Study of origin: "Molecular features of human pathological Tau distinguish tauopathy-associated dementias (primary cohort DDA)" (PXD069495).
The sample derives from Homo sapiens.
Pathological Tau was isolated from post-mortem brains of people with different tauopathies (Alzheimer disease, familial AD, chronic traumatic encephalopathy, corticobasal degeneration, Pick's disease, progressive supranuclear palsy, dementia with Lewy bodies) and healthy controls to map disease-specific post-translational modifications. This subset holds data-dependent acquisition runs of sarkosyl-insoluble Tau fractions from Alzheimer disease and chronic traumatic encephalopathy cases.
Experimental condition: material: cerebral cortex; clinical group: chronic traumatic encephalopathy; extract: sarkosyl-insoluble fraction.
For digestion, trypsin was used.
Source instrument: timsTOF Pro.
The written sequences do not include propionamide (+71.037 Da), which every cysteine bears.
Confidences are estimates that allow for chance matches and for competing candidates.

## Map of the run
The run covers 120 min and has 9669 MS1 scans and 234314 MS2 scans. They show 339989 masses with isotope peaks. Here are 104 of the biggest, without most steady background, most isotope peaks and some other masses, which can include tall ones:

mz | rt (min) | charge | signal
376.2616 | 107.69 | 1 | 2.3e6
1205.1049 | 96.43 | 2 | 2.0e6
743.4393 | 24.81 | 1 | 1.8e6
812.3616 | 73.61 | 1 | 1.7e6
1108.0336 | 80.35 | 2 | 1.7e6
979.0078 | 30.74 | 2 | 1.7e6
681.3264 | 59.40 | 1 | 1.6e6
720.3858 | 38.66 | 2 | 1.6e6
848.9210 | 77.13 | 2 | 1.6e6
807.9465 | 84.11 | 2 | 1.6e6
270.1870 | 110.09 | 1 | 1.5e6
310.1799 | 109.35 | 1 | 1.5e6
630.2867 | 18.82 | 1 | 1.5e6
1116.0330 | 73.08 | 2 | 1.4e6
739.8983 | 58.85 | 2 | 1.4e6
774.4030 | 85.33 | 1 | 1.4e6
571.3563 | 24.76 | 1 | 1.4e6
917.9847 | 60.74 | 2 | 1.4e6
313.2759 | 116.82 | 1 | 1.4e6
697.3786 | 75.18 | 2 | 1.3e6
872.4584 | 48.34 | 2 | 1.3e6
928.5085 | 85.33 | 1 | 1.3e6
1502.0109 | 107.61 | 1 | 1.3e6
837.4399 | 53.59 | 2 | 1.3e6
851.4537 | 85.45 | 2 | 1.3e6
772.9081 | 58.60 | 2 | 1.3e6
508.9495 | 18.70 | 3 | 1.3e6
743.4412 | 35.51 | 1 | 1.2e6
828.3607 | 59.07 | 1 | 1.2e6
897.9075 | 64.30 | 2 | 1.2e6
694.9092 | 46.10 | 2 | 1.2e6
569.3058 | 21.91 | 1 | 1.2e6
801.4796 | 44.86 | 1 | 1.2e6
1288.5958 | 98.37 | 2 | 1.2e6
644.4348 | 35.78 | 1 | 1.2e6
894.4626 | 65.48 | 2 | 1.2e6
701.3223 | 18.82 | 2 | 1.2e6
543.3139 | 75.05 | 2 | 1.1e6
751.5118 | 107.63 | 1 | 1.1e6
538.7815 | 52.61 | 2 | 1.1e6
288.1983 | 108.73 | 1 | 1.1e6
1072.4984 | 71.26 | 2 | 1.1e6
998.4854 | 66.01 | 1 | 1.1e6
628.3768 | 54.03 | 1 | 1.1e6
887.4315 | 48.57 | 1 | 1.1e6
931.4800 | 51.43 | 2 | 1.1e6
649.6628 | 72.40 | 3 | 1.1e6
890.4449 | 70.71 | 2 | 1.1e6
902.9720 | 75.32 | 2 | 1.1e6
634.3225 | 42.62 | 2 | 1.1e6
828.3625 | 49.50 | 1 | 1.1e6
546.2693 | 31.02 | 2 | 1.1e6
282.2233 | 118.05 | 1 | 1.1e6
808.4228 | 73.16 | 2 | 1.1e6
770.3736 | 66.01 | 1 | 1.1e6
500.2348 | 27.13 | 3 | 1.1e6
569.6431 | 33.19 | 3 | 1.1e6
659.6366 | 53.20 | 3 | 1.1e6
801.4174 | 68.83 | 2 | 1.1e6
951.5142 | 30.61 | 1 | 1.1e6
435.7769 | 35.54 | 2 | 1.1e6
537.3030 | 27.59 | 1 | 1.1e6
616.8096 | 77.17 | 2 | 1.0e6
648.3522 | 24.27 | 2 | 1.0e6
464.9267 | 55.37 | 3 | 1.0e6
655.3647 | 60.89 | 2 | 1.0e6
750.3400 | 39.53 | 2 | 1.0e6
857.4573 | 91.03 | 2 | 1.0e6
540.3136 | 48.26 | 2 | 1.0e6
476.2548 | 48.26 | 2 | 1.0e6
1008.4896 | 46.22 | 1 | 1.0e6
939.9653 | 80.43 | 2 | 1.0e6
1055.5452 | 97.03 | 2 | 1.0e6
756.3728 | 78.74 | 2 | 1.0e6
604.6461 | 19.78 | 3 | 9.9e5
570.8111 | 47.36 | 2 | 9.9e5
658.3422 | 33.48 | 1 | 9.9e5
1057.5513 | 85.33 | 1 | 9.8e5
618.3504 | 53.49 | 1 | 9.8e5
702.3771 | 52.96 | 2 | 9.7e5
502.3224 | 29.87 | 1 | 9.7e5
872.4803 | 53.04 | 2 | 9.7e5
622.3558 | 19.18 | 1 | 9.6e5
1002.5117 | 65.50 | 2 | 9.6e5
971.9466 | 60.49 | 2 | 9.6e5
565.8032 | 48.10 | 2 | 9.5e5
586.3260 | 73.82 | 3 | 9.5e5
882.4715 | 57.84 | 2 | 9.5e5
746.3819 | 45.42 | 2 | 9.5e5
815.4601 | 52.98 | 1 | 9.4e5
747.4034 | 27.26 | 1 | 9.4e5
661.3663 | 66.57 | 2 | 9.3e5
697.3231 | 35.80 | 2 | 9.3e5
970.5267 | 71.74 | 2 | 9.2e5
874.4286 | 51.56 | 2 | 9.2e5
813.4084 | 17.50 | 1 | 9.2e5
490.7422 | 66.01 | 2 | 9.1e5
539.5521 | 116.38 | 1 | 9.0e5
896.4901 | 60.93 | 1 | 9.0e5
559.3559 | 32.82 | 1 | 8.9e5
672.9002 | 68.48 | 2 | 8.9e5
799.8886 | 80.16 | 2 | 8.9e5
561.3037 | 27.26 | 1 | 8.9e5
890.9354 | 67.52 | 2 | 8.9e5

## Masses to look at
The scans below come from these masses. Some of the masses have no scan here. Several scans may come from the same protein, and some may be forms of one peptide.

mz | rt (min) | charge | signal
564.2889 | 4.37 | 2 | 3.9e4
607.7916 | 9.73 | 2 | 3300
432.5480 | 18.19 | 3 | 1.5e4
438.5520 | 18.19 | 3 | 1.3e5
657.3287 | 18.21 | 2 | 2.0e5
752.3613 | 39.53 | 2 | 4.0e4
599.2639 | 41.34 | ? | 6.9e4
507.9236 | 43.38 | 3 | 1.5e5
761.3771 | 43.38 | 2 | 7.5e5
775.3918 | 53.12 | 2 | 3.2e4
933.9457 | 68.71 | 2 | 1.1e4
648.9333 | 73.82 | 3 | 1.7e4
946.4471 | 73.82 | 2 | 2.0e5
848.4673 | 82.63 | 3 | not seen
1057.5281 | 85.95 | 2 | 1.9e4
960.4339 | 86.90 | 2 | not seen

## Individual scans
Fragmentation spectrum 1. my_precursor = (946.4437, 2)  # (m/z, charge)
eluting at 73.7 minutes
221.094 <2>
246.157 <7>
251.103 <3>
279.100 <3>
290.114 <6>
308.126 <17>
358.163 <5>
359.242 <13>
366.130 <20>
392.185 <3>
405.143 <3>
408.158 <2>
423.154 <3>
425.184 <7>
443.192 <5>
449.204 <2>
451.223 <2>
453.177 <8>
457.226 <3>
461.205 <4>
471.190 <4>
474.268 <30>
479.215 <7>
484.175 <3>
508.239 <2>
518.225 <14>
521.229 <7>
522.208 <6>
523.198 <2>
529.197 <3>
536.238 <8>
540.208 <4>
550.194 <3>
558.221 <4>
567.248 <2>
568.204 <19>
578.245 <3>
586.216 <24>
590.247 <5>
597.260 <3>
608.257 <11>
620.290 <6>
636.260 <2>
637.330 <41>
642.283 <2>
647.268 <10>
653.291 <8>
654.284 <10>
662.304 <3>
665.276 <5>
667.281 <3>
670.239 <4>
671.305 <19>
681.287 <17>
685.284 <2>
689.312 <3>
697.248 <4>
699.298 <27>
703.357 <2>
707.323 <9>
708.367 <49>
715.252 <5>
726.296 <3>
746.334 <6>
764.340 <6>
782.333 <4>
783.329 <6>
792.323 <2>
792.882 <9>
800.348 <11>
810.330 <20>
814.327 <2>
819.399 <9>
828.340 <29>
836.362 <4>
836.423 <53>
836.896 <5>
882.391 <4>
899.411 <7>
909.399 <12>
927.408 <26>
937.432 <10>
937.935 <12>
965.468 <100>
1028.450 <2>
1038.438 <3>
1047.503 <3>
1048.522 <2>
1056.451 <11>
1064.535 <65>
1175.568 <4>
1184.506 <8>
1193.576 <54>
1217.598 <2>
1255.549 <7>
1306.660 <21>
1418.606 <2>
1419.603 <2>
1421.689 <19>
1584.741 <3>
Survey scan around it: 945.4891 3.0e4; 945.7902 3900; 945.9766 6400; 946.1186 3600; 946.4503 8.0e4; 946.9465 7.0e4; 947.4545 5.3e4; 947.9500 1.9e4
Best match: GYSYDLEVEQAYDLAR
Match confidence: 99%
From: Proteasome subunit beta type-5 (PSMB5, P28074)
Fragment assignments: y2 (246.157) | y3 (359.242) | y4 (474.268) | y5 (637.330) | y6 (708.367) | y7 (836.423) | y8 (965.468) | y9 (1064.535) | y10 (1193.576) | y11 (1306.660) | y12 (1421.689) | y13 (1584.741) | y13(2+) (792.882) | b2 (221.094) | b3 (308.126) | b4 (471.190) | b5 (586.216) | b6 (699.298) | b7 (828.340) | b8 (927.408) | b9 (1056.451) | b10 (1184.506) | b11 (1255.549) | b12 (1418.606) | y7-17 (819.399) | y9-17 (1047.503) | y10-18 (1175.568) | b3-18 (290.114) | b4-18 (453.177) | b5-18 (568.204) | b6-18 (681.287) | b7-18 (810.330) | b8-18 (909.399) | b9-18 (1038.438) | a4 (443.192) | a5 (558.221) | a6 (671.305) | a7 (800.348) | a8 (899.411) | a9 (1028.450) | parent-18(2+) (937.432) | parent-17(2+) (937.935) | YS internal (251.103) | YD internal (279.100) | DLE internal (358.163) | SYD internal (366.130) | DLEV internal (457.226) | SYDL internal (479.215) | b12 iso1 (1419.603)

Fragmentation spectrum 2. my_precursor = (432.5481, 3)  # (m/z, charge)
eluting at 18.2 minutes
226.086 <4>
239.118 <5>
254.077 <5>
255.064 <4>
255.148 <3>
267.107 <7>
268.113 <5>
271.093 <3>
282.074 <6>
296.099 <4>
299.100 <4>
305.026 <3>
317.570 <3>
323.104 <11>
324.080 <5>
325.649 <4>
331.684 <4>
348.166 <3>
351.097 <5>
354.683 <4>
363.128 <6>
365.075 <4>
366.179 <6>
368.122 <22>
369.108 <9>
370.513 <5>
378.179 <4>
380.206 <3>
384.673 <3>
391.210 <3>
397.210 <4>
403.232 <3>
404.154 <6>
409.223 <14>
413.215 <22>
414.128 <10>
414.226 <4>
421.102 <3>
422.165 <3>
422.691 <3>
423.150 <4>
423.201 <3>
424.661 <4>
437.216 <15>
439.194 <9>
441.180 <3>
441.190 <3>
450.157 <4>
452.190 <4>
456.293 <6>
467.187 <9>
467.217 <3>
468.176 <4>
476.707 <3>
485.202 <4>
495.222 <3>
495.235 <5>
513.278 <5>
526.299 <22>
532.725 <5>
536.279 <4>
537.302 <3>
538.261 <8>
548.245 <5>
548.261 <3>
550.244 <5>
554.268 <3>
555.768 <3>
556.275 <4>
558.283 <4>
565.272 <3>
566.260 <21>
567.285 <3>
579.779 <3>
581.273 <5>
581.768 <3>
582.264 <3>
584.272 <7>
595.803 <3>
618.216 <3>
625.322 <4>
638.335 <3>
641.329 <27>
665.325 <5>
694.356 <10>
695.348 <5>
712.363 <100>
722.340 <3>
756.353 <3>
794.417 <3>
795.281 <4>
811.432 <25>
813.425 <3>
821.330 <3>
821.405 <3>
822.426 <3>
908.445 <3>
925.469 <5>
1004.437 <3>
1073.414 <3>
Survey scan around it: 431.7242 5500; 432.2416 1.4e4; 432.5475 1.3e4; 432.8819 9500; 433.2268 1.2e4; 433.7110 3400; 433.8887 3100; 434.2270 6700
Best match: VS[Dehydrated]SDNVADLHEK
Match confidence: 30%
Close rivals: VSS[Dehydrated]DNVADLHEK 30%; VSSD[Dehydrated]NVADLHEK 25%
The doubt is over which residue is modified.
From: Proteasome subunit beta type-5 (PSMB5, P28074)
Fragment assignments (best match): y3 (413.215) | y4 (526.299) | y5 (641.329) | y6 (712.363) | y7 (811.432) | y8 (925.469) | b5 (485.202) | b6 (584.272) | y6-18 (694.356) | y6-17(2+) (348.166) | y7-17 (794.417) | y7-18(2+) (397.210) | y8-17 (908.445) | b5-18 (467.187) | b5-17 (468.176) | b6-18 (566.260) | a6 (556.275) | HE internal (267.107) | DLH internal (366.179) | ADLH internal (437.216) | DLHE internal (495.222)

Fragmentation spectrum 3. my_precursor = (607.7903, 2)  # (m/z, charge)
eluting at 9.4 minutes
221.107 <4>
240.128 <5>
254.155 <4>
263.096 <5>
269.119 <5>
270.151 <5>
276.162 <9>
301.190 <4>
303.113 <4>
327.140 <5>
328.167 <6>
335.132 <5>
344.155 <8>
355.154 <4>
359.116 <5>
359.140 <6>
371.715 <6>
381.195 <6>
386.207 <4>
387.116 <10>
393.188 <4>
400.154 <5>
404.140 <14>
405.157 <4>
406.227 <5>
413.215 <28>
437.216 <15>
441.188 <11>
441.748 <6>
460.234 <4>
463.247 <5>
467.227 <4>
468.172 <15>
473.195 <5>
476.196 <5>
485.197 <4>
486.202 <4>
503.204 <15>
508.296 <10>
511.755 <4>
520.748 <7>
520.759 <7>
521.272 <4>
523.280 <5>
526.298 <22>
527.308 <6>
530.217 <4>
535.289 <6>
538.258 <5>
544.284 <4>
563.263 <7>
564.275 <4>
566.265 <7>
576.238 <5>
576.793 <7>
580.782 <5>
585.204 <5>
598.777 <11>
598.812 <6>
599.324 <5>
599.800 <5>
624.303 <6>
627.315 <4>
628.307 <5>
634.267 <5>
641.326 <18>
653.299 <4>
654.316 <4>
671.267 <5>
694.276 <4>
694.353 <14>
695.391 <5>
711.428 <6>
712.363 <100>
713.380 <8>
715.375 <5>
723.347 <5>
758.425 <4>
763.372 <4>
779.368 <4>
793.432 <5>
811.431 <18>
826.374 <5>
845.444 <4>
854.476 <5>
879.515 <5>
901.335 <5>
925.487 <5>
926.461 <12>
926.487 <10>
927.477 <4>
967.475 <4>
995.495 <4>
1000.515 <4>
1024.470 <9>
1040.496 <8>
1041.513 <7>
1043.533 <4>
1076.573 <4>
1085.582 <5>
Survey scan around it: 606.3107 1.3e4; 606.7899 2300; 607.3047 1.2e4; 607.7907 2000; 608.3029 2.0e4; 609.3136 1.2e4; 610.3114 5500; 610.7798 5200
Best match: SSDNVADLHEK
Match confidence: 99%
From: Proteasome subunit beta type-5 (PSMB5, P28074)
Fragment assignments: y3 (413.215) | y4 (526.298) | y5 (641.326) | y6 (712.363) | y7 (811.431) | y7(2+) (406.227) | y8 (925.487) | y8(2+) (463.247) | y9 (1040.496) | y9(2+) (520.759) | y10(2+) (564.275) | b4 (404.140) | b5 (503.204) | y4-18 (508.296) | y5-17 (624.303) | y6-18 (694.353) | y7-18 (793.432) | y9-18(2+) (511.755) | b4-17 (387.116) | b5-18 (485.197) | b7-18 (671.267) | parent-18(2+) (598.777) | ADLH internal (437.216)

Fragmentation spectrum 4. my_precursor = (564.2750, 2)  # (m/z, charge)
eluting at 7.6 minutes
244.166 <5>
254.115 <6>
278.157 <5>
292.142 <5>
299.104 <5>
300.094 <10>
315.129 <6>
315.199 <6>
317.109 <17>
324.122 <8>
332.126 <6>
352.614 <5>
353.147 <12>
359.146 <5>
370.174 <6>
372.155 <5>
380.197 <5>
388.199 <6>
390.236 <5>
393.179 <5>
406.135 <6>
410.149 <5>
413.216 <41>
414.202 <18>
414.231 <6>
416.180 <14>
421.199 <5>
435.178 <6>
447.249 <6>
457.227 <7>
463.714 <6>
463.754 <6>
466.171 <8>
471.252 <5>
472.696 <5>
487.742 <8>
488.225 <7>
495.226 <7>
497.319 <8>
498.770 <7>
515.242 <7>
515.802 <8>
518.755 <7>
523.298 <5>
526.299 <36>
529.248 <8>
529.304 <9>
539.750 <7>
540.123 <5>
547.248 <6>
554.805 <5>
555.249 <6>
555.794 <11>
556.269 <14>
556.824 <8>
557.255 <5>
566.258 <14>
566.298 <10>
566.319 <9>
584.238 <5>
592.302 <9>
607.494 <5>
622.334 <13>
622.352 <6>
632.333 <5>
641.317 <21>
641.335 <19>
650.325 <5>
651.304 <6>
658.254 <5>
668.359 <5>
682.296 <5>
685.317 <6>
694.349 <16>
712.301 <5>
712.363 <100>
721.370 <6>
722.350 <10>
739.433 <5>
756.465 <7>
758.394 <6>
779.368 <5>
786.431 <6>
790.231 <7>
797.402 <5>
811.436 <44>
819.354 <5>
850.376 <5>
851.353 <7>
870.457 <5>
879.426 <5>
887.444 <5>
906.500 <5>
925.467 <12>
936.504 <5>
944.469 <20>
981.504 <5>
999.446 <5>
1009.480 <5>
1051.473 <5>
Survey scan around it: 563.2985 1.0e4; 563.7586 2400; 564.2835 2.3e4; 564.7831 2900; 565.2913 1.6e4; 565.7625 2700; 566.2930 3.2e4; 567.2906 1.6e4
Relative to scan 3, this peptide measures about 87.03 Da lighter. Shared peaks include scan 3's y3, y4, y5, y6, y7 and y8. Moved by the same mass: scan 3's b4 to 317.109 (b3 here), b5 to 416.180 (b4 here).
Best match: SDNVADLHEK
Match confidence: 99%
From: Proteasome subunit beta type-5 (PSMB5, P28074)
Fragment assignments: y3 (413.216) | y4 (526.299) | y5 (641.317) | y6 (712.363) | y7 (811.436) | y8 (925.467) | b3 (317.109) | b4 (416.180) | y6-18 (694.349) | b3-18 (299.104) | b6-18 (584.238)

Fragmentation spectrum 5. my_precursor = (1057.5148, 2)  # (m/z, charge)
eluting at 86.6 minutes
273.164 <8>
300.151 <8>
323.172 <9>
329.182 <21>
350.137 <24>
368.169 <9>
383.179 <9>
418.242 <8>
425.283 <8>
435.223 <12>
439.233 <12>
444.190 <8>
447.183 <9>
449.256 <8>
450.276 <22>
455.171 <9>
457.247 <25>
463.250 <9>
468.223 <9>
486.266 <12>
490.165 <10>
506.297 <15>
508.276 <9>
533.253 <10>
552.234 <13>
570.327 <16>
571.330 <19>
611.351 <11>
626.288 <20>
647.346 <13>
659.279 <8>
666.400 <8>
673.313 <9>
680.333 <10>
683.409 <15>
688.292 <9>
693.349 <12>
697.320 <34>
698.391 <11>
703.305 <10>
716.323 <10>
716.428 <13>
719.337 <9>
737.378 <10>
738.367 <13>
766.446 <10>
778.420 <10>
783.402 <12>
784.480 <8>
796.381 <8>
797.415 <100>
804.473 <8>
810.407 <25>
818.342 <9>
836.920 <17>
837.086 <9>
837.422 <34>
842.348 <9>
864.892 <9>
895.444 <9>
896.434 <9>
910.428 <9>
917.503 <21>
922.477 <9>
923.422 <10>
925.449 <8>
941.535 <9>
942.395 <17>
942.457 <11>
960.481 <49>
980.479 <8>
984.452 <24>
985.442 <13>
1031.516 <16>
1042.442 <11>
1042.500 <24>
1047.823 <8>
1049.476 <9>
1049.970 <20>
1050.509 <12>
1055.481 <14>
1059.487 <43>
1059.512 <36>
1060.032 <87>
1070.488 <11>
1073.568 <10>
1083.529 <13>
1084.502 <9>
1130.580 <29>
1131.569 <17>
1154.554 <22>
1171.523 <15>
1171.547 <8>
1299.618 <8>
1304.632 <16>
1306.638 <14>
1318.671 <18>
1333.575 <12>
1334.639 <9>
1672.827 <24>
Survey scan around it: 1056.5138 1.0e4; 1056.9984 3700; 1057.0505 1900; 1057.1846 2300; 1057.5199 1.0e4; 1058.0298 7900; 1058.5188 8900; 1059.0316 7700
Best match: FSDIYALCVAYPEPLGER
Match confidence: 99%
From: Cullin-2 (CUL2, Q13617)
Fragment assignments: y5 (571.330) | y7 (797.415) | y8 (960.481) | y9 (1031.516) | y10 (1130.580) | y11 (1304.632) | b3 (350.137) | b5 (626.288) | b6 (697.320) | b7 (810.407) | b8 (984.452) | b9 (1083.529) | b10 (1154.554) | y4-17 (457.247) | y8-18 (942.457) | b11-18 (1299.618)

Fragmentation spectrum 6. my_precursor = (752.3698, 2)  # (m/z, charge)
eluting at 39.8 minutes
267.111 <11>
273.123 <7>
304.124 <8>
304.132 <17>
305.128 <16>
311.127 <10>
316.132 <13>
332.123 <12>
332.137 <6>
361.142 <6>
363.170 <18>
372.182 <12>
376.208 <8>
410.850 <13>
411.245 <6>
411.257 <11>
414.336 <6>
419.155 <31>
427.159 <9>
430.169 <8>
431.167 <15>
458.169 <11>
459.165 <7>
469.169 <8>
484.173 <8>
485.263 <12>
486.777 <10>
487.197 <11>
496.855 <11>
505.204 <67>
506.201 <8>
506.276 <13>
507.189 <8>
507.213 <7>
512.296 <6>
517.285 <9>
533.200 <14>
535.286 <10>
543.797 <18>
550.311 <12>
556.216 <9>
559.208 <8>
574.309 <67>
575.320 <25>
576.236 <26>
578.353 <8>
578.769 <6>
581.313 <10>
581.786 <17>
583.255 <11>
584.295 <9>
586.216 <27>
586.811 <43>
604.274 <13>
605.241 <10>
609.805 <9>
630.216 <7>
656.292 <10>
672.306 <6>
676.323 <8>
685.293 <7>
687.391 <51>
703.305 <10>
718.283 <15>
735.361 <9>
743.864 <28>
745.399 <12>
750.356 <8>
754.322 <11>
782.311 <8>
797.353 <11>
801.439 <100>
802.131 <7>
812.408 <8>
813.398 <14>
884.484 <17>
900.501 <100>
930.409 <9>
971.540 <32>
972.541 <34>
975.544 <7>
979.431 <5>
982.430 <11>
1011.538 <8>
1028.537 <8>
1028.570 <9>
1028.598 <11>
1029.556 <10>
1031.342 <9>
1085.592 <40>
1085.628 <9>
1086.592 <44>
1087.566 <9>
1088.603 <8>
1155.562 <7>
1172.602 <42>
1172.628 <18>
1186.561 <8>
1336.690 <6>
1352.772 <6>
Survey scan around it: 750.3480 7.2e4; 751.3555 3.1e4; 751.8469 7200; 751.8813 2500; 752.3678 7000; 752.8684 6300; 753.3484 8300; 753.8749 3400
Best match: D[Dehydrated]AYSGGAVNLYHVR
Match confidence: 85%
From: Proteasome subunit beta type-5 (PSMB5, P28074)
Fragment assignments: y3 (411.245) | y4 (574.309) | y5 (687.391) | y6 (801.439) | y7 (900.501) | y8 (971.540) | y9 (1028.570) | y10 (1085.592) | y11 (1172.628) | y11(2+) (586.811) | b3 (332.123) | b4 (419.155) | b6 (533.200) | b8 (703.305) | y9-17 (1011.538) | y9-17(2+) (506.276) | b5-18 (458.169) | b7-18 (586.216) | b8-18 (685.293) | a3 (304.132) | a6 (505.204) | parent-17(2+) (743.864) | y8 iso1 (972.541) | y10 iso1 (1086.592)

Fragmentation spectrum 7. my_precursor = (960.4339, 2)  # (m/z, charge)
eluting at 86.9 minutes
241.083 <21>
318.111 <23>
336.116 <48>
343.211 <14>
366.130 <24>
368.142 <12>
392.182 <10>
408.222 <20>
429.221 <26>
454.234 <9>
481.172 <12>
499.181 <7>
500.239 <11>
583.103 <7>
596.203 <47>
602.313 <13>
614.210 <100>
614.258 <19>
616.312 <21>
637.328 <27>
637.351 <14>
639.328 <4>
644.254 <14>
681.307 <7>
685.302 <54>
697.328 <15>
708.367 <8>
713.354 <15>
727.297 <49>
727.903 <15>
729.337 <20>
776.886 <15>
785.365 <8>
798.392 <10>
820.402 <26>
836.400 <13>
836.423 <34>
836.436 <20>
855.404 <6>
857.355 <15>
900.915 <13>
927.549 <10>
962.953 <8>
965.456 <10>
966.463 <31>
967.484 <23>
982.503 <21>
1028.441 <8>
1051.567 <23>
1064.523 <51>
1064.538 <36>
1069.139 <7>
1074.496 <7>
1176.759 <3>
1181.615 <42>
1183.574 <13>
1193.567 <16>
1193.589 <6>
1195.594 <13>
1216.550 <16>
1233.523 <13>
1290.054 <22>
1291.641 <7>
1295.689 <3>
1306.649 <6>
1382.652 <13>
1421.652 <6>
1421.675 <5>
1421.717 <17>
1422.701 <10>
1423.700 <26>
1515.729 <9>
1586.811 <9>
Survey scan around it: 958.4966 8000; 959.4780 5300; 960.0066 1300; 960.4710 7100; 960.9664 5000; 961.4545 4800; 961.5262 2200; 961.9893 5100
Against scan 1, the neutral mass is about 27.98 Da heavier. Recurring here: that scan's y5, y6, y7, y8, y9, y10, y11 and y12. Shifted by that mass: scan 1's b3 to 336.116, b4 to 499.181, b5 to 614.210.
Best match: [Formyl]-GYSYDLEVEQAYDLAR
Match confidence: 90%
From: Proteasome subunit beta type-5 (PSMB5, P28074)
Fragment assignments: y5 (637.328) | y6 (708.367) | y7 (836.423) | y8 (965.456) | y9 (1064.538) | y10 (1193.589) | y11 (1306.649) | y12 (1421.675) | y14(2+) (836.400) | b3 (336.116) | b4 (499.181) | b5 (614.210) | b6 (727.297) | b3-18 (318.111) | b4-18 (481.172) | b5-18 (596.203) | SYD internal (366.130) | YDL internal (392.182)

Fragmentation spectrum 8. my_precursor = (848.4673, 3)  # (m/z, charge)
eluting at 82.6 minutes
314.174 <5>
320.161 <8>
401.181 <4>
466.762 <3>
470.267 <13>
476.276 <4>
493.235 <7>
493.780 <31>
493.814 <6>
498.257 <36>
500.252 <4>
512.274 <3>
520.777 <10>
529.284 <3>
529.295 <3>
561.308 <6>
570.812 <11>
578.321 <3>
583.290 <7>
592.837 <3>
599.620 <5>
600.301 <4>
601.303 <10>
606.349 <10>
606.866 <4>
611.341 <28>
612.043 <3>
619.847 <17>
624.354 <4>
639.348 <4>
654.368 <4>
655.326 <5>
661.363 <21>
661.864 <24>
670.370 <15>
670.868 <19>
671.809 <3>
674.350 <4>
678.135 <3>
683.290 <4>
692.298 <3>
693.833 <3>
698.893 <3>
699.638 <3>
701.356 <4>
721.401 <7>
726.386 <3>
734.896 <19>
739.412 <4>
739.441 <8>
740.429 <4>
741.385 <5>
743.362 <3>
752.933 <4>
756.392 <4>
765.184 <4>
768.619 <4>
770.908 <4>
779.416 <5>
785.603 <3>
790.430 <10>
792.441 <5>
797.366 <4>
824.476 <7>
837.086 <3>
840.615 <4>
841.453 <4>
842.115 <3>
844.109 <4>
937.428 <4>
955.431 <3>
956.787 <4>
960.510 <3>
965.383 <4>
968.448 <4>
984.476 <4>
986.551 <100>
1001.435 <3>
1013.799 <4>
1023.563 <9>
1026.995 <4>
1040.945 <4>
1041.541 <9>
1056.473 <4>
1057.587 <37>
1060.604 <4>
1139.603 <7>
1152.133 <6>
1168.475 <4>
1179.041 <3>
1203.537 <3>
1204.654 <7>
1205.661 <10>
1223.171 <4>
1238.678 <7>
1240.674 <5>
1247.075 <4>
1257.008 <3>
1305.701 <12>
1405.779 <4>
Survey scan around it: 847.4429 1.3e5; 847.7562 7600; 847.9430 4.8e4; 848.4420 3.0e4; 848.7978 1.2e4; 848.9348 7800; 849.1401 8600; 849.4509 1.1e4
Best match: [Formyl]-VETGVLKPGMVVTFAPVNVTTEVK
Match confidence: 30%
From: Elongation factor 1-alpha 1 (EEF1A1, P68104) (or a close relative), if the peptide is right
Fragment assignments: y4 (476.276) | y7 (790.430) | y9 (986.551) | y9(2+) (493.780) | y10 (1057.587) | y10(2+) (529.295) | y11 (1204.654) | y12 (1305.701) | b10(2+) (520.777) | b11 (1139.603) | b12 (1238.678) | b12(2+) (619.847) | b13(2+) (670.370) | b15(2+) (779.416) | b11-18(2+) (561.308) | b12-17(2+) (611.341) | b13-18(2+) (661.363) | b13-17(2+) (661.864) | b14-18(2+) (734.896) | b15-17(2+) (770.908) | TFA internal (320.161) | b13(2+) iso1 (670.868) | y11 iso1 (1205.661)

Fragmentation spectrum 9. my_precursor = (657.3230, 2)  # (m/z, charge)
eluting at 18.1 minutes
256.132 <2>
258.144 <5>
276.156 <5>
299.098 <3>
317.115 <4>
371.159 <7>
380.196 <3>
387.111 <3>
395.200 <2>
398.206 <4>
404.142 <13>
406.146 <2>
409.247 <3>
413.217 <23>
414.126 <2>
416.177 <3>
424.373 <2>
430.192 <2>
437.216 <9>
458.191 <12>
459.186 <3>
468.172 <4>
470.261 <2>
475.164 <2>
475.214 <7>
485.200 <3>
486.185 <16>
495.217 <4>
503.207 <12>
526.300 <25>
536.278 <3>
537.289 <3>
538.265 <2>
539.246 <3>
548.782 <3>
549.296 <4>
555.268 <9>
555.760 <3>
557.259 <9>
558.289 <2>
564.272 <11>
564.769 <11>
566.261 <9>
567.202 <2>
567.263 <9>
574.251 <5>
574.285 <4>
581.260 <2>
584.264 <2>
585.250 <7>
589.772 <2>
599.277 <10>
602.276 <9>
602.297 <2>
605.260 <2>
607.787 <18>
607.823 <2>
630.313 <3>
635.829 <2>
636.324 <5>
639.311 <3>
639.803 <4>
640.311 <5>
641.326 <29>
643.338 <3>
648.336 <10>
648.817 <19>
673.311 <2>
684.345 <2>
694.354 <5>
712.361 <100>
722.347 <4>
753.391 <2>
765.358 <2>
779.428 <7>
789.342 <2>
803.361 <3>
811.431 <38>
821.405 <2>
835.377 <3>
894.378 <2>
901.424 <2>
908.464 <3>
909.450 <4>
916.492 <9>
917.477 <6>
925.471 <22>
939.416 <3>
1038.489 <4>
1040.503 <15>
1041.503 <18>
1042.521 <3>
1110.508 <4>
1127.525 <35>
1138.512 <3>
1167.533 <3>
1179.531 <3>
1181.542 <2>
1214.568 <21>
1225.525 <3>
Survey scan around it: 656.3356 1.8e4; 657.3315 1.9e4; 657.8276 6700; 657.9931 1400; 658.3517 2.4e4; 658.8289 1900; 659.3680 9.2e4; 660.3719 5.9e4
Relative to scan 3, the neutral mass is about 99.07 Da heavier. Recurring here: that scan's y3, y4, y5, y6, y7, y8, y9 and y10(2+). Moved by the same mass: that scan's b4 to 503.207 (b5 here), b5 to 602.276 (b6 here).
Best match: VSSDNVADLHEK
Match confidence: 99%
From: Proteasome subunit beta type-5 (PSMB5, P28074)
Fragment assignments: y2 (276.156) | y3 (413.217) | y4 (526.300) | y5 (641.326) | y6 (712.361) | y7 (811.431) | y8 (925.471) | y9 (1040.503) | y10 (1127.525) | y10(2+) (564.272) | y11 (1214.568) | y11(2+) (607.787) | b5 (503.207) | b6 (602.276) | b7 (673.311) | b9 (901.424) | b10 (1038.489) | b11 (1167.533) | b11(2+) (584.264) | y2-18 (258.144) | y3-18 (395.200) | y6-18 (694.354) | y8-17 (908.464) | y10-17 (1110.508) | y10-18(2+) (555.268) | y10-17(2+) (555.760) | y11-17(2+) (599.277) | b3-18 (256.132) | b4-18 (371.159) | b5-18 (485.200) | b5-17 (486.185) | b6-17 (585.250) | a5 (475.214) | a6 (574.285) | parent-17(2+) (648.817) | LHE internal (380.196) | SSDN internal (404.142) | SDNV internal (416.177) | ADLH internal (437.216) | DLHE internal (495.217) | y10(2+) iso1 (564.769) | y9 iso1 (1041.503)

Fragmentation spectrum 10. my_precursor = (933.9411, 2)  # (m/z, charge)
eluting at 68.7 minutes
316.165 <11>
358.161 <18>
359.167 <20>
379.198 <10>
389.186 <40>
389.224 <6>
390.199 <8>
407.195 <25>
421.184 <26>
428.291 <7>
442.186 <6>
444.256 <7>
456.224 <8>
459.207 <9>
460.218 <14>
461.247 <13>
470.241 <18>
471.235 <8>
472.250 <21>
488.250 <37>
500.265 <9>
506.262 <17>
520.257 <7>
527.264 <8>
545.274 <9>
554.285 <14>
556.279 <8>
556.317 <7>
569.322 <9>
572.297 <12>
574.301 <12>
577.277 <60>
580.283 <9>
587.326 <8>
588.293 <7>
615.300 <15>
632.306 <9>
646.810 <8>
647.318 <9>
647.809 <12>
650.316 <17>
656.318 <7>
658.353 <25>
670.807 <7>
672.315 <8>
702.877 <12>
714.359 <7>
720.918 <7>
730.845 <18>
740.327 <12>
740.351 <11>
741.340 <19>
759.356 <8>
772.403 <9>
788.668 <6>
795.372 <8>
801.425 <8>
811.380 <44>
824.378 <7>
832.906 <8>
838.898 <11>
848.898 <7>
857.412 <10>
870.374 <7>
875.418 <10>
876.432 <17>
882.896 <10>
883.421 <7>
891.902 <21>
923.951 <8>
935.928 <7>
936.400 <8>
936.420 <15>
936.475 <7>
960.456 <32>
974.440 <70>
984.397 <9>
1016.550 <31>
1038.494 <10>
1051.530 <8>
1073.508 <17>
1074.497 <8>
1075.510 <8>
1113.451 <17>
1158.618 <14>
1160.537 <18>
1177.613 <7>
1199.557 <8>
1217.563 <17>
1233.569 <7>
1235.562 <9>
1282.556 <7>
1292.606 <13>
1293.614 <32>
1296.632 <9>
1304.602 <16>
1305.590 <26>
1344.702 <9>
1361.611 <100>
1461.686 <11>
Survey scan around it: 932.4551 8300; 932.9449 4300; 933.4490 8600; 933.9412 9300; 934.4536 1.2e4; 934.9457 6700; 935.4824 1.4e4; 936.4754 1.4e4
Best match: ATFSVGSGSVYAYGVMDR
Match confidence: 99%
From: Proteasome subunit beta type-5 (PSMB5, P28074)
Fragment assignments: y3 (421.184) | y4 (520.257) | y5 (577.277) | y6 (740.351) | y7 (811.380) | y8 (974.440) | y9 (1073.508) | y10 (1160.537) | y11 (1217.563) | y12 (1304.602) | y13 (1361.611) | y14(2+) (730.845) | b4 (407.195) | b5 (506.262) | b7 (650.316) | y11-18 (1199.557) | y13-18(2+) (672.315) | y16-18(2+) (838.898) | b4-18 (389.186) | b5-18 (488.250) | b6-18 (545.274) | b7-18 (632.306) | b10-18 (875.418) | b11-18 (1038.494) | a4 (379.198)

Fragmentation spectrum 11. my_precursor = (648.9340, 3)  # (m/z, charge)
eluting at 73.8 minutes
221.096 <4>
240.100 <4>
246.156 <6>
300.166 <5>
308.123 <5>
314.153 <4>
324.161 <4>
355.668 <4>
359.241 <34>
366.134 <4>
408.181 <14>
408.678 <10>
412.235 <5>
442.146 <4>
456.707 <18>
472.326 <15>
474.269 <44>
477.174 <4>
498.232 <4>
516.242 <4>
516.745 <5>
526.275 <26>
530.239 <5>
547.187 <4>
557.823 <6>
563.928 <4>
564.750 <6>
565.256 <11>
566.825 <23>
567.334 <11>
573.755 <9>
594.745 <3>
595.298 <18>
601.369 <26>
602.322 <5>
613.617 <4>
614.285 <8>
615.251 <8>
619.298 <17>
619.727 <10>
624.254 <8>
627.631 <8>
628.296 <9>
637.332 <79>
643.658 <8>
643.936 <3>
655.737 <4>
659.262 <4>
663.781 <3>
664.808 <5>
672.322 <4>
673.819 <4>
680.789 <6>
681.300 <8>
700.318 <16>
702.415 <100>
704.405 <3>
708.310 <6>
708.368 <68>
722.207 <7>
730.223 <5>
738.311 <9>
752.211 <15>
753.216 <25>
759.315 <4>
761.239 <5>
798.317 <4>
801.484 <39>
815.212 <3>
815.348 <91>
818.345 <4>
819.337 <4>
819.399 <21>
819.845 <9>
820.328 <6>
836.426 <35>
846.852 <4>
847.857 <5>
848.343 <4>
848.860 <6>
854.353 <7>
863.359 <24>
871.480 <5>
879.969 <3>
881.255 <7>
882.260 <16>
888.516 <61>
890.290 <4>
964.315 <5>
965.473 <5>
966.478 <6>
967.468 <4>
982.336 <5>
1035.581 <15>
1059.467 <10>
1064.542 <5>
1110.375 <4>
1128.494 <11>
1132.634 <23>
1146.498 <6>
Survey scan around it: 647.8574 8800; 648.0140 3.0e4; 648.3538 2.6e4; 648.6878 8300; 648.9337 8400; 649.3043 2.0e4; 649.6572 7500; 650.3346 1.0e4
Compared with scan 1, the neutral mass is about 52.91 Da heavier. Recurring here: that scan's y2, y3, y4, y5, y6, y7, y8 and y9. Moved by the same mass, divided by the ion's charge: scan 1's b6 to 752.211, b7 to 881.255, y13(2+) to 819.337.
Best match: GYSYDLEVEQAYDLAR with an iron(III) ion in place of three protons (+52.911 Da); the site is not settled
Match confidence: 90%
From: Proteasome subunit beta type-5 (PSMB5, P28074)
Fragment assignments: y2 (246.156) | y3 (359.241) | y4 (474.269) | y5 (637.332) | y6 (708.368) | y7 (836.426) | y8 (965.473) | y9 (1064.542) | y13(2+) (819.337) | b2 (221.096) | b3 (308.123) | b6 (752.211) | b7 (881.255) | y7-17 (819.399) | y8 iso1 (966.478)

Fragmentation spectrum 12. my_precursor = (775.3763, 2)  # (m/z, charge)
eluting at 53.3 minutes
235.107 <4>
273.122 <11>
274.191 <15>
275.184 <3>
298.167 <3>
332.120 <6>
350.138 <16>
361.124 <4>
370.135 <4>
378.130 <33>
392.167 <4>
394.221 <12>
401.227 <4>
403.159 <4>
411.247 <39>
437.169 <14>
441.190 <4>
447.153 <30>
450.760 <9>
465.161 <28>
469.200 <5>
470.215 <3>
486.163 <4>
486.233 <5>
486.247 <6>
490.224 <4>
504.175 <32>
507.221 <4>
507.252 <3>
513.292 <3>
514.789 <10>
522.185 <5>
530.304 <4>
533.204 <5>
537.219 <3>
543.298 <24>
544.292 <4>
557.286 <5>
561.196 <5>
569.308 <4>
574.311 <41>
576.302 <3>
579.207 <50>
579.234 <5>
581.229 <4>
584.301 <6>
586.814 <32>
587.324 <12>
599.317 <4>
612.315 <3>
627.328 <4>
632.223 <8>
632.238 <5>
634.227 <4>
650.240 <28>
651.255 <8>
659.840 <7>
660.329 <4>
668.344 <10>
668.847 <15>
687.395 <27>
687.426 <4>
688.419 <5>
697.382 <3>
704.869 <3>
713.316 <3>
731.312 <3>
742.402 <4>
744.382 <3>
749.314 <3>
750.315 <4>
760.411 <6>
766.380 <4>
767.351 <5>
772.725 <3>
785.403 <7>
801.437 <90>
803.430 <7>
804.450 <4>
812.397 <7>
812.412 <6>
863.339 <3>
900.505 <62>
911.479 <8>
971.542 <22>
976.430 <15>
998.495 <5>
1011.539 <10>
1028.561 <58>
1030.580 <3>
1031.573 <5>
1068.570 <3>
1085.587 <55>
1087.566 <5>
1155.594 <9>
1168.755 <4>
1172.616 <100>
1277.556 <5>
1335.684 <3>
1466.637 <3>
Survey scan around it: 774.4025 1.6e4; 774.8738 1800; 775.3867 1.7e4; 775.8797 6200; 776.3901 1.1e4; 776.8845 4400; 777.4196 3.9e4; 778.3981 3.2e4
Relative to scan 6, the neutral mass is about 46.01 Da heavier. Recurring here: that scan's y5, y6, y7, y8, y9, y10, y11 and y11(2+). Moved by the same mass: that scan's b3 to 378.130, b4 to 465.161, b6 to 579.207, b8 to 749.314.
Best match: [Formyl]-DAYSGGAVNLYHVR
Match confidence: 90%
From: Proteasome subunit beta type-5 (PSMB5, P28074)
Fragment assignments: y2 (274.191) | y3 (411.247) | y4 (574.311) | y5 (687.395) | y6 (801.437) | y7 (900.505) | y7(2+) (450.760) | y8 (971.542) | y9 (1028.561) | y9(2+) (514.789) | y10 (1085.587) | y10(2+) (543.298) | y11 (1172.616) | y11(2+) (586.814) | y12 (1335.684) | y12(2+) (668.344) | b3 (378.130) | b4 (465.161) | b5 (522.185) | b6 (579.207) | b7 (650.240) | b8 (749.314) | b10 (976.430) | y3-17 (394.221) | y4-17 (557.286) | y9-17 (1011.539) | y10-17 (1068.570) | y11-17 (1155.594) | y12-17(2+) (659.840) | b4-18 (447.153) | b5-18 (504.175) | b6-18 (561.196) | b7-18 (632.238) | a3 (350.138) | a4 (437.169) | AY internal (235.107) | SGGA internal (273.122) | y12(2+) iso1 (668.847)

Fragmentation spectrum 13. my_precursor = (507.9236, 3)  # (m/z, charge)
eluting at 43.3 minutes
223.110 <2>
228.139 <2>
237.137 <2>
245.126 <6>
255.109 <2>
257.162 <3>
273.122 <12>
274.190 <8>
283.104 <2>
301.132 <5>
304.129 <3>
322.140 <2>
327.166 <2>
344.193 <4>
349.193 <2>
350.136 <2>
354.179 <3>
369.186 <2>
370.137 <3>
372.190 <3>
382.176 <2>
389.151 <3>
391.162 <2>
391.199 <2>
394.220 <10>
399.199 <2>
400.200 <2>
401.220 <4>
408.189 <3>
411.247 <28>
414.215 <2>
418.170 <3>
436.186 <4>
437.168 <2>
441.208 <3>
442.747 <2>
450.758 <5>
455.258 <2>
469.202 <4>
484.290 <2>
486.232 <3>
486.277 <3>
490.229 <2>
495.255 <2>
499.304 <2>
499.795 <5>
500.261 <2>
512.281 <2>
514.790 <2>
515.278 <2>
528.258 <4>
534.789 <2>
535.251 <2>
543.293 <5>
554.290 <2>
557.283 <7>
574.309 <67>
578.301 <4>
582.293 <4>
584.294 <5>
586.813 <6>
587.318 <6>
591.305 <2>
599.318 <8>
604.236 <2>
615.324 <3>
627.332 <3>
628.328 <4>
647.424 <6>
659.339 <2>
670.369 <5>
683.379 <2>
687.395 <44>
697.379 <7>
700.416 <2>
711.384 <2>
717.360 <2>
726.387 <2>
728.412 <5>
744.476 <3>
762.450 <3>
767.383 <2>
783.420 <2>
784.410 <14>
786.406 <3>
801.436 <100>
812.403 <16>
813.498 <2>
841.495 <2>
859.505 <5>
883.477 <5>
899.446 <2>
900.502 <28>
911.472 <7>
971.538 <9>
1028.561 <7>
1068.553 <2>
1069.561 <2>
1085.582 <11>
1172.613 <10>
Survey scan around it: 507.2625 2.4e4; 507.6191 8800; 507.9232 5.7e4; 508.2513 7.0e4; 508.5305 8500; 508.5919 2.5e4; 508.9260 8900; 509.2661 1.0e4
Against scan 6, the neutral mass is about 18.02 Da heavier. Shared peaks include scan 6's y5, y6, y7, y8, y9, y10, y11 and y11(2+). Shifted by that mass: that scan's b4 to 437.168.
Best match: DAYSGGAVNLYHVR
Match confidence: 99%
From: Proteasome subunit beta type-5 (PSMB5, P28074)
Fragment assignments: y2 (274.190) | y3 (411.247) | y4 (574.309) | y5 (687.395) | y6 (801.436) | y6(2+) (401.220) | y7 (900.502) | y7(2+) (450.758) | y8 (971.538) | y8(2+) (486.277) | y9 (1028.561) | y9(2+) (514.790) | y10 (1085.582) | y10(2+) (543.293) | y11 (1172.613) | y11(2+) (586.813) | b3 (350.136) | b4 (437.168) | y2-17 (257.162) | y3-17 (394.220) | y4-17 (557.283) | y5-17 (670.369) | y6-17 (784.410) | y7-17 (883.477) | y10-17 (1068.553) | y10-17(2+) (534.789) | y11-17(2+) (578.301) | y12-18(2+) (659.339) | b7-18 (604.236) | a3 (322.140) | HV internal (237.137) | SGGA internal (273.122) | YH internal (301.132) | NLY internal (391.199) | YHV internal (400.200) | LYH internal (414.215) | NLYH internal (528.258) | y11(2+) iso1 (587.318)

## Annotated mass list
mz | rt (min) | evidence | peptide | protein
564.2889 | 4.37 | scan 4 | SDNVADLHEK | PSMB5
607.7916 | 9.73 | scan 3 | SSDNVADLHEK | PSMB5
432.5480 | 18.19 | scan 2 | VS[Dehydrated]SDNVADLHEK (site uncertain) | PSMB5
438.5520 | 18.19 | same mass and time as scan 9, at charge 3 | VSSDNVADLHEK | PSMB5
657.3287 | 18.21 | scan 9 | VSSDNVADLHEK | PSMB5
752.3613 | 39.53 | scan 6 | D[Dehydrated]AYSGGAVNLYHVR | PSMB5
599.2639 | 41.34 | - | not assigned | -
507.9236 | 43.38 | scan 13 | DAYSGGAVNLYHVR | PSMB5
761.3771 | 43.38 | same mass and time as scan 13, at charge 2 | DAYSGGAVNLYHVR | PSMB5
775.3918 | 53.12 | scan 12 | [Formyl]-DAYSGGAVNLYHVR | PSMB5
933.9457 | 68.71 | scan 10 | ATFSVGSGSVYAYGVMDR | PSMB5
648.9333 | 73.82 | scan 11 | GYSYDLEVEQAYDLAR with an iron(III) ion in place of three protons (+52.911 Da); the site is not settled | PSMB5
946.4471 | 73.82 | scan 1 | GYSYDLEVEQAYDLAR | PSMB5
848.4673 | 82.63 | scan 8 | [Formyl]-VETGVLKPGMVVTFAPVNVTTEVK (only a guess) | EEF1A1 (or a close relative), if the peptide is right
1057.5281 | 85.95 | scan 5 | FSDIYALCVAYPEPLGER | CUL2
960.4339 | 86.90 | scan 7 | [Formyl]-GYSYDLEVEQAYDLAR | PSMB5

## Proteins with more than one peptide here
- Scans 1, 2, 3, 4, 6, 7, 9, 10, 11, 12 and 13: 6 peptides of Proteasome subunit beta type-5 (PSMB5, P28074). These scans cover residues 183-216, 226-239 and 246-257 of its 263 residues.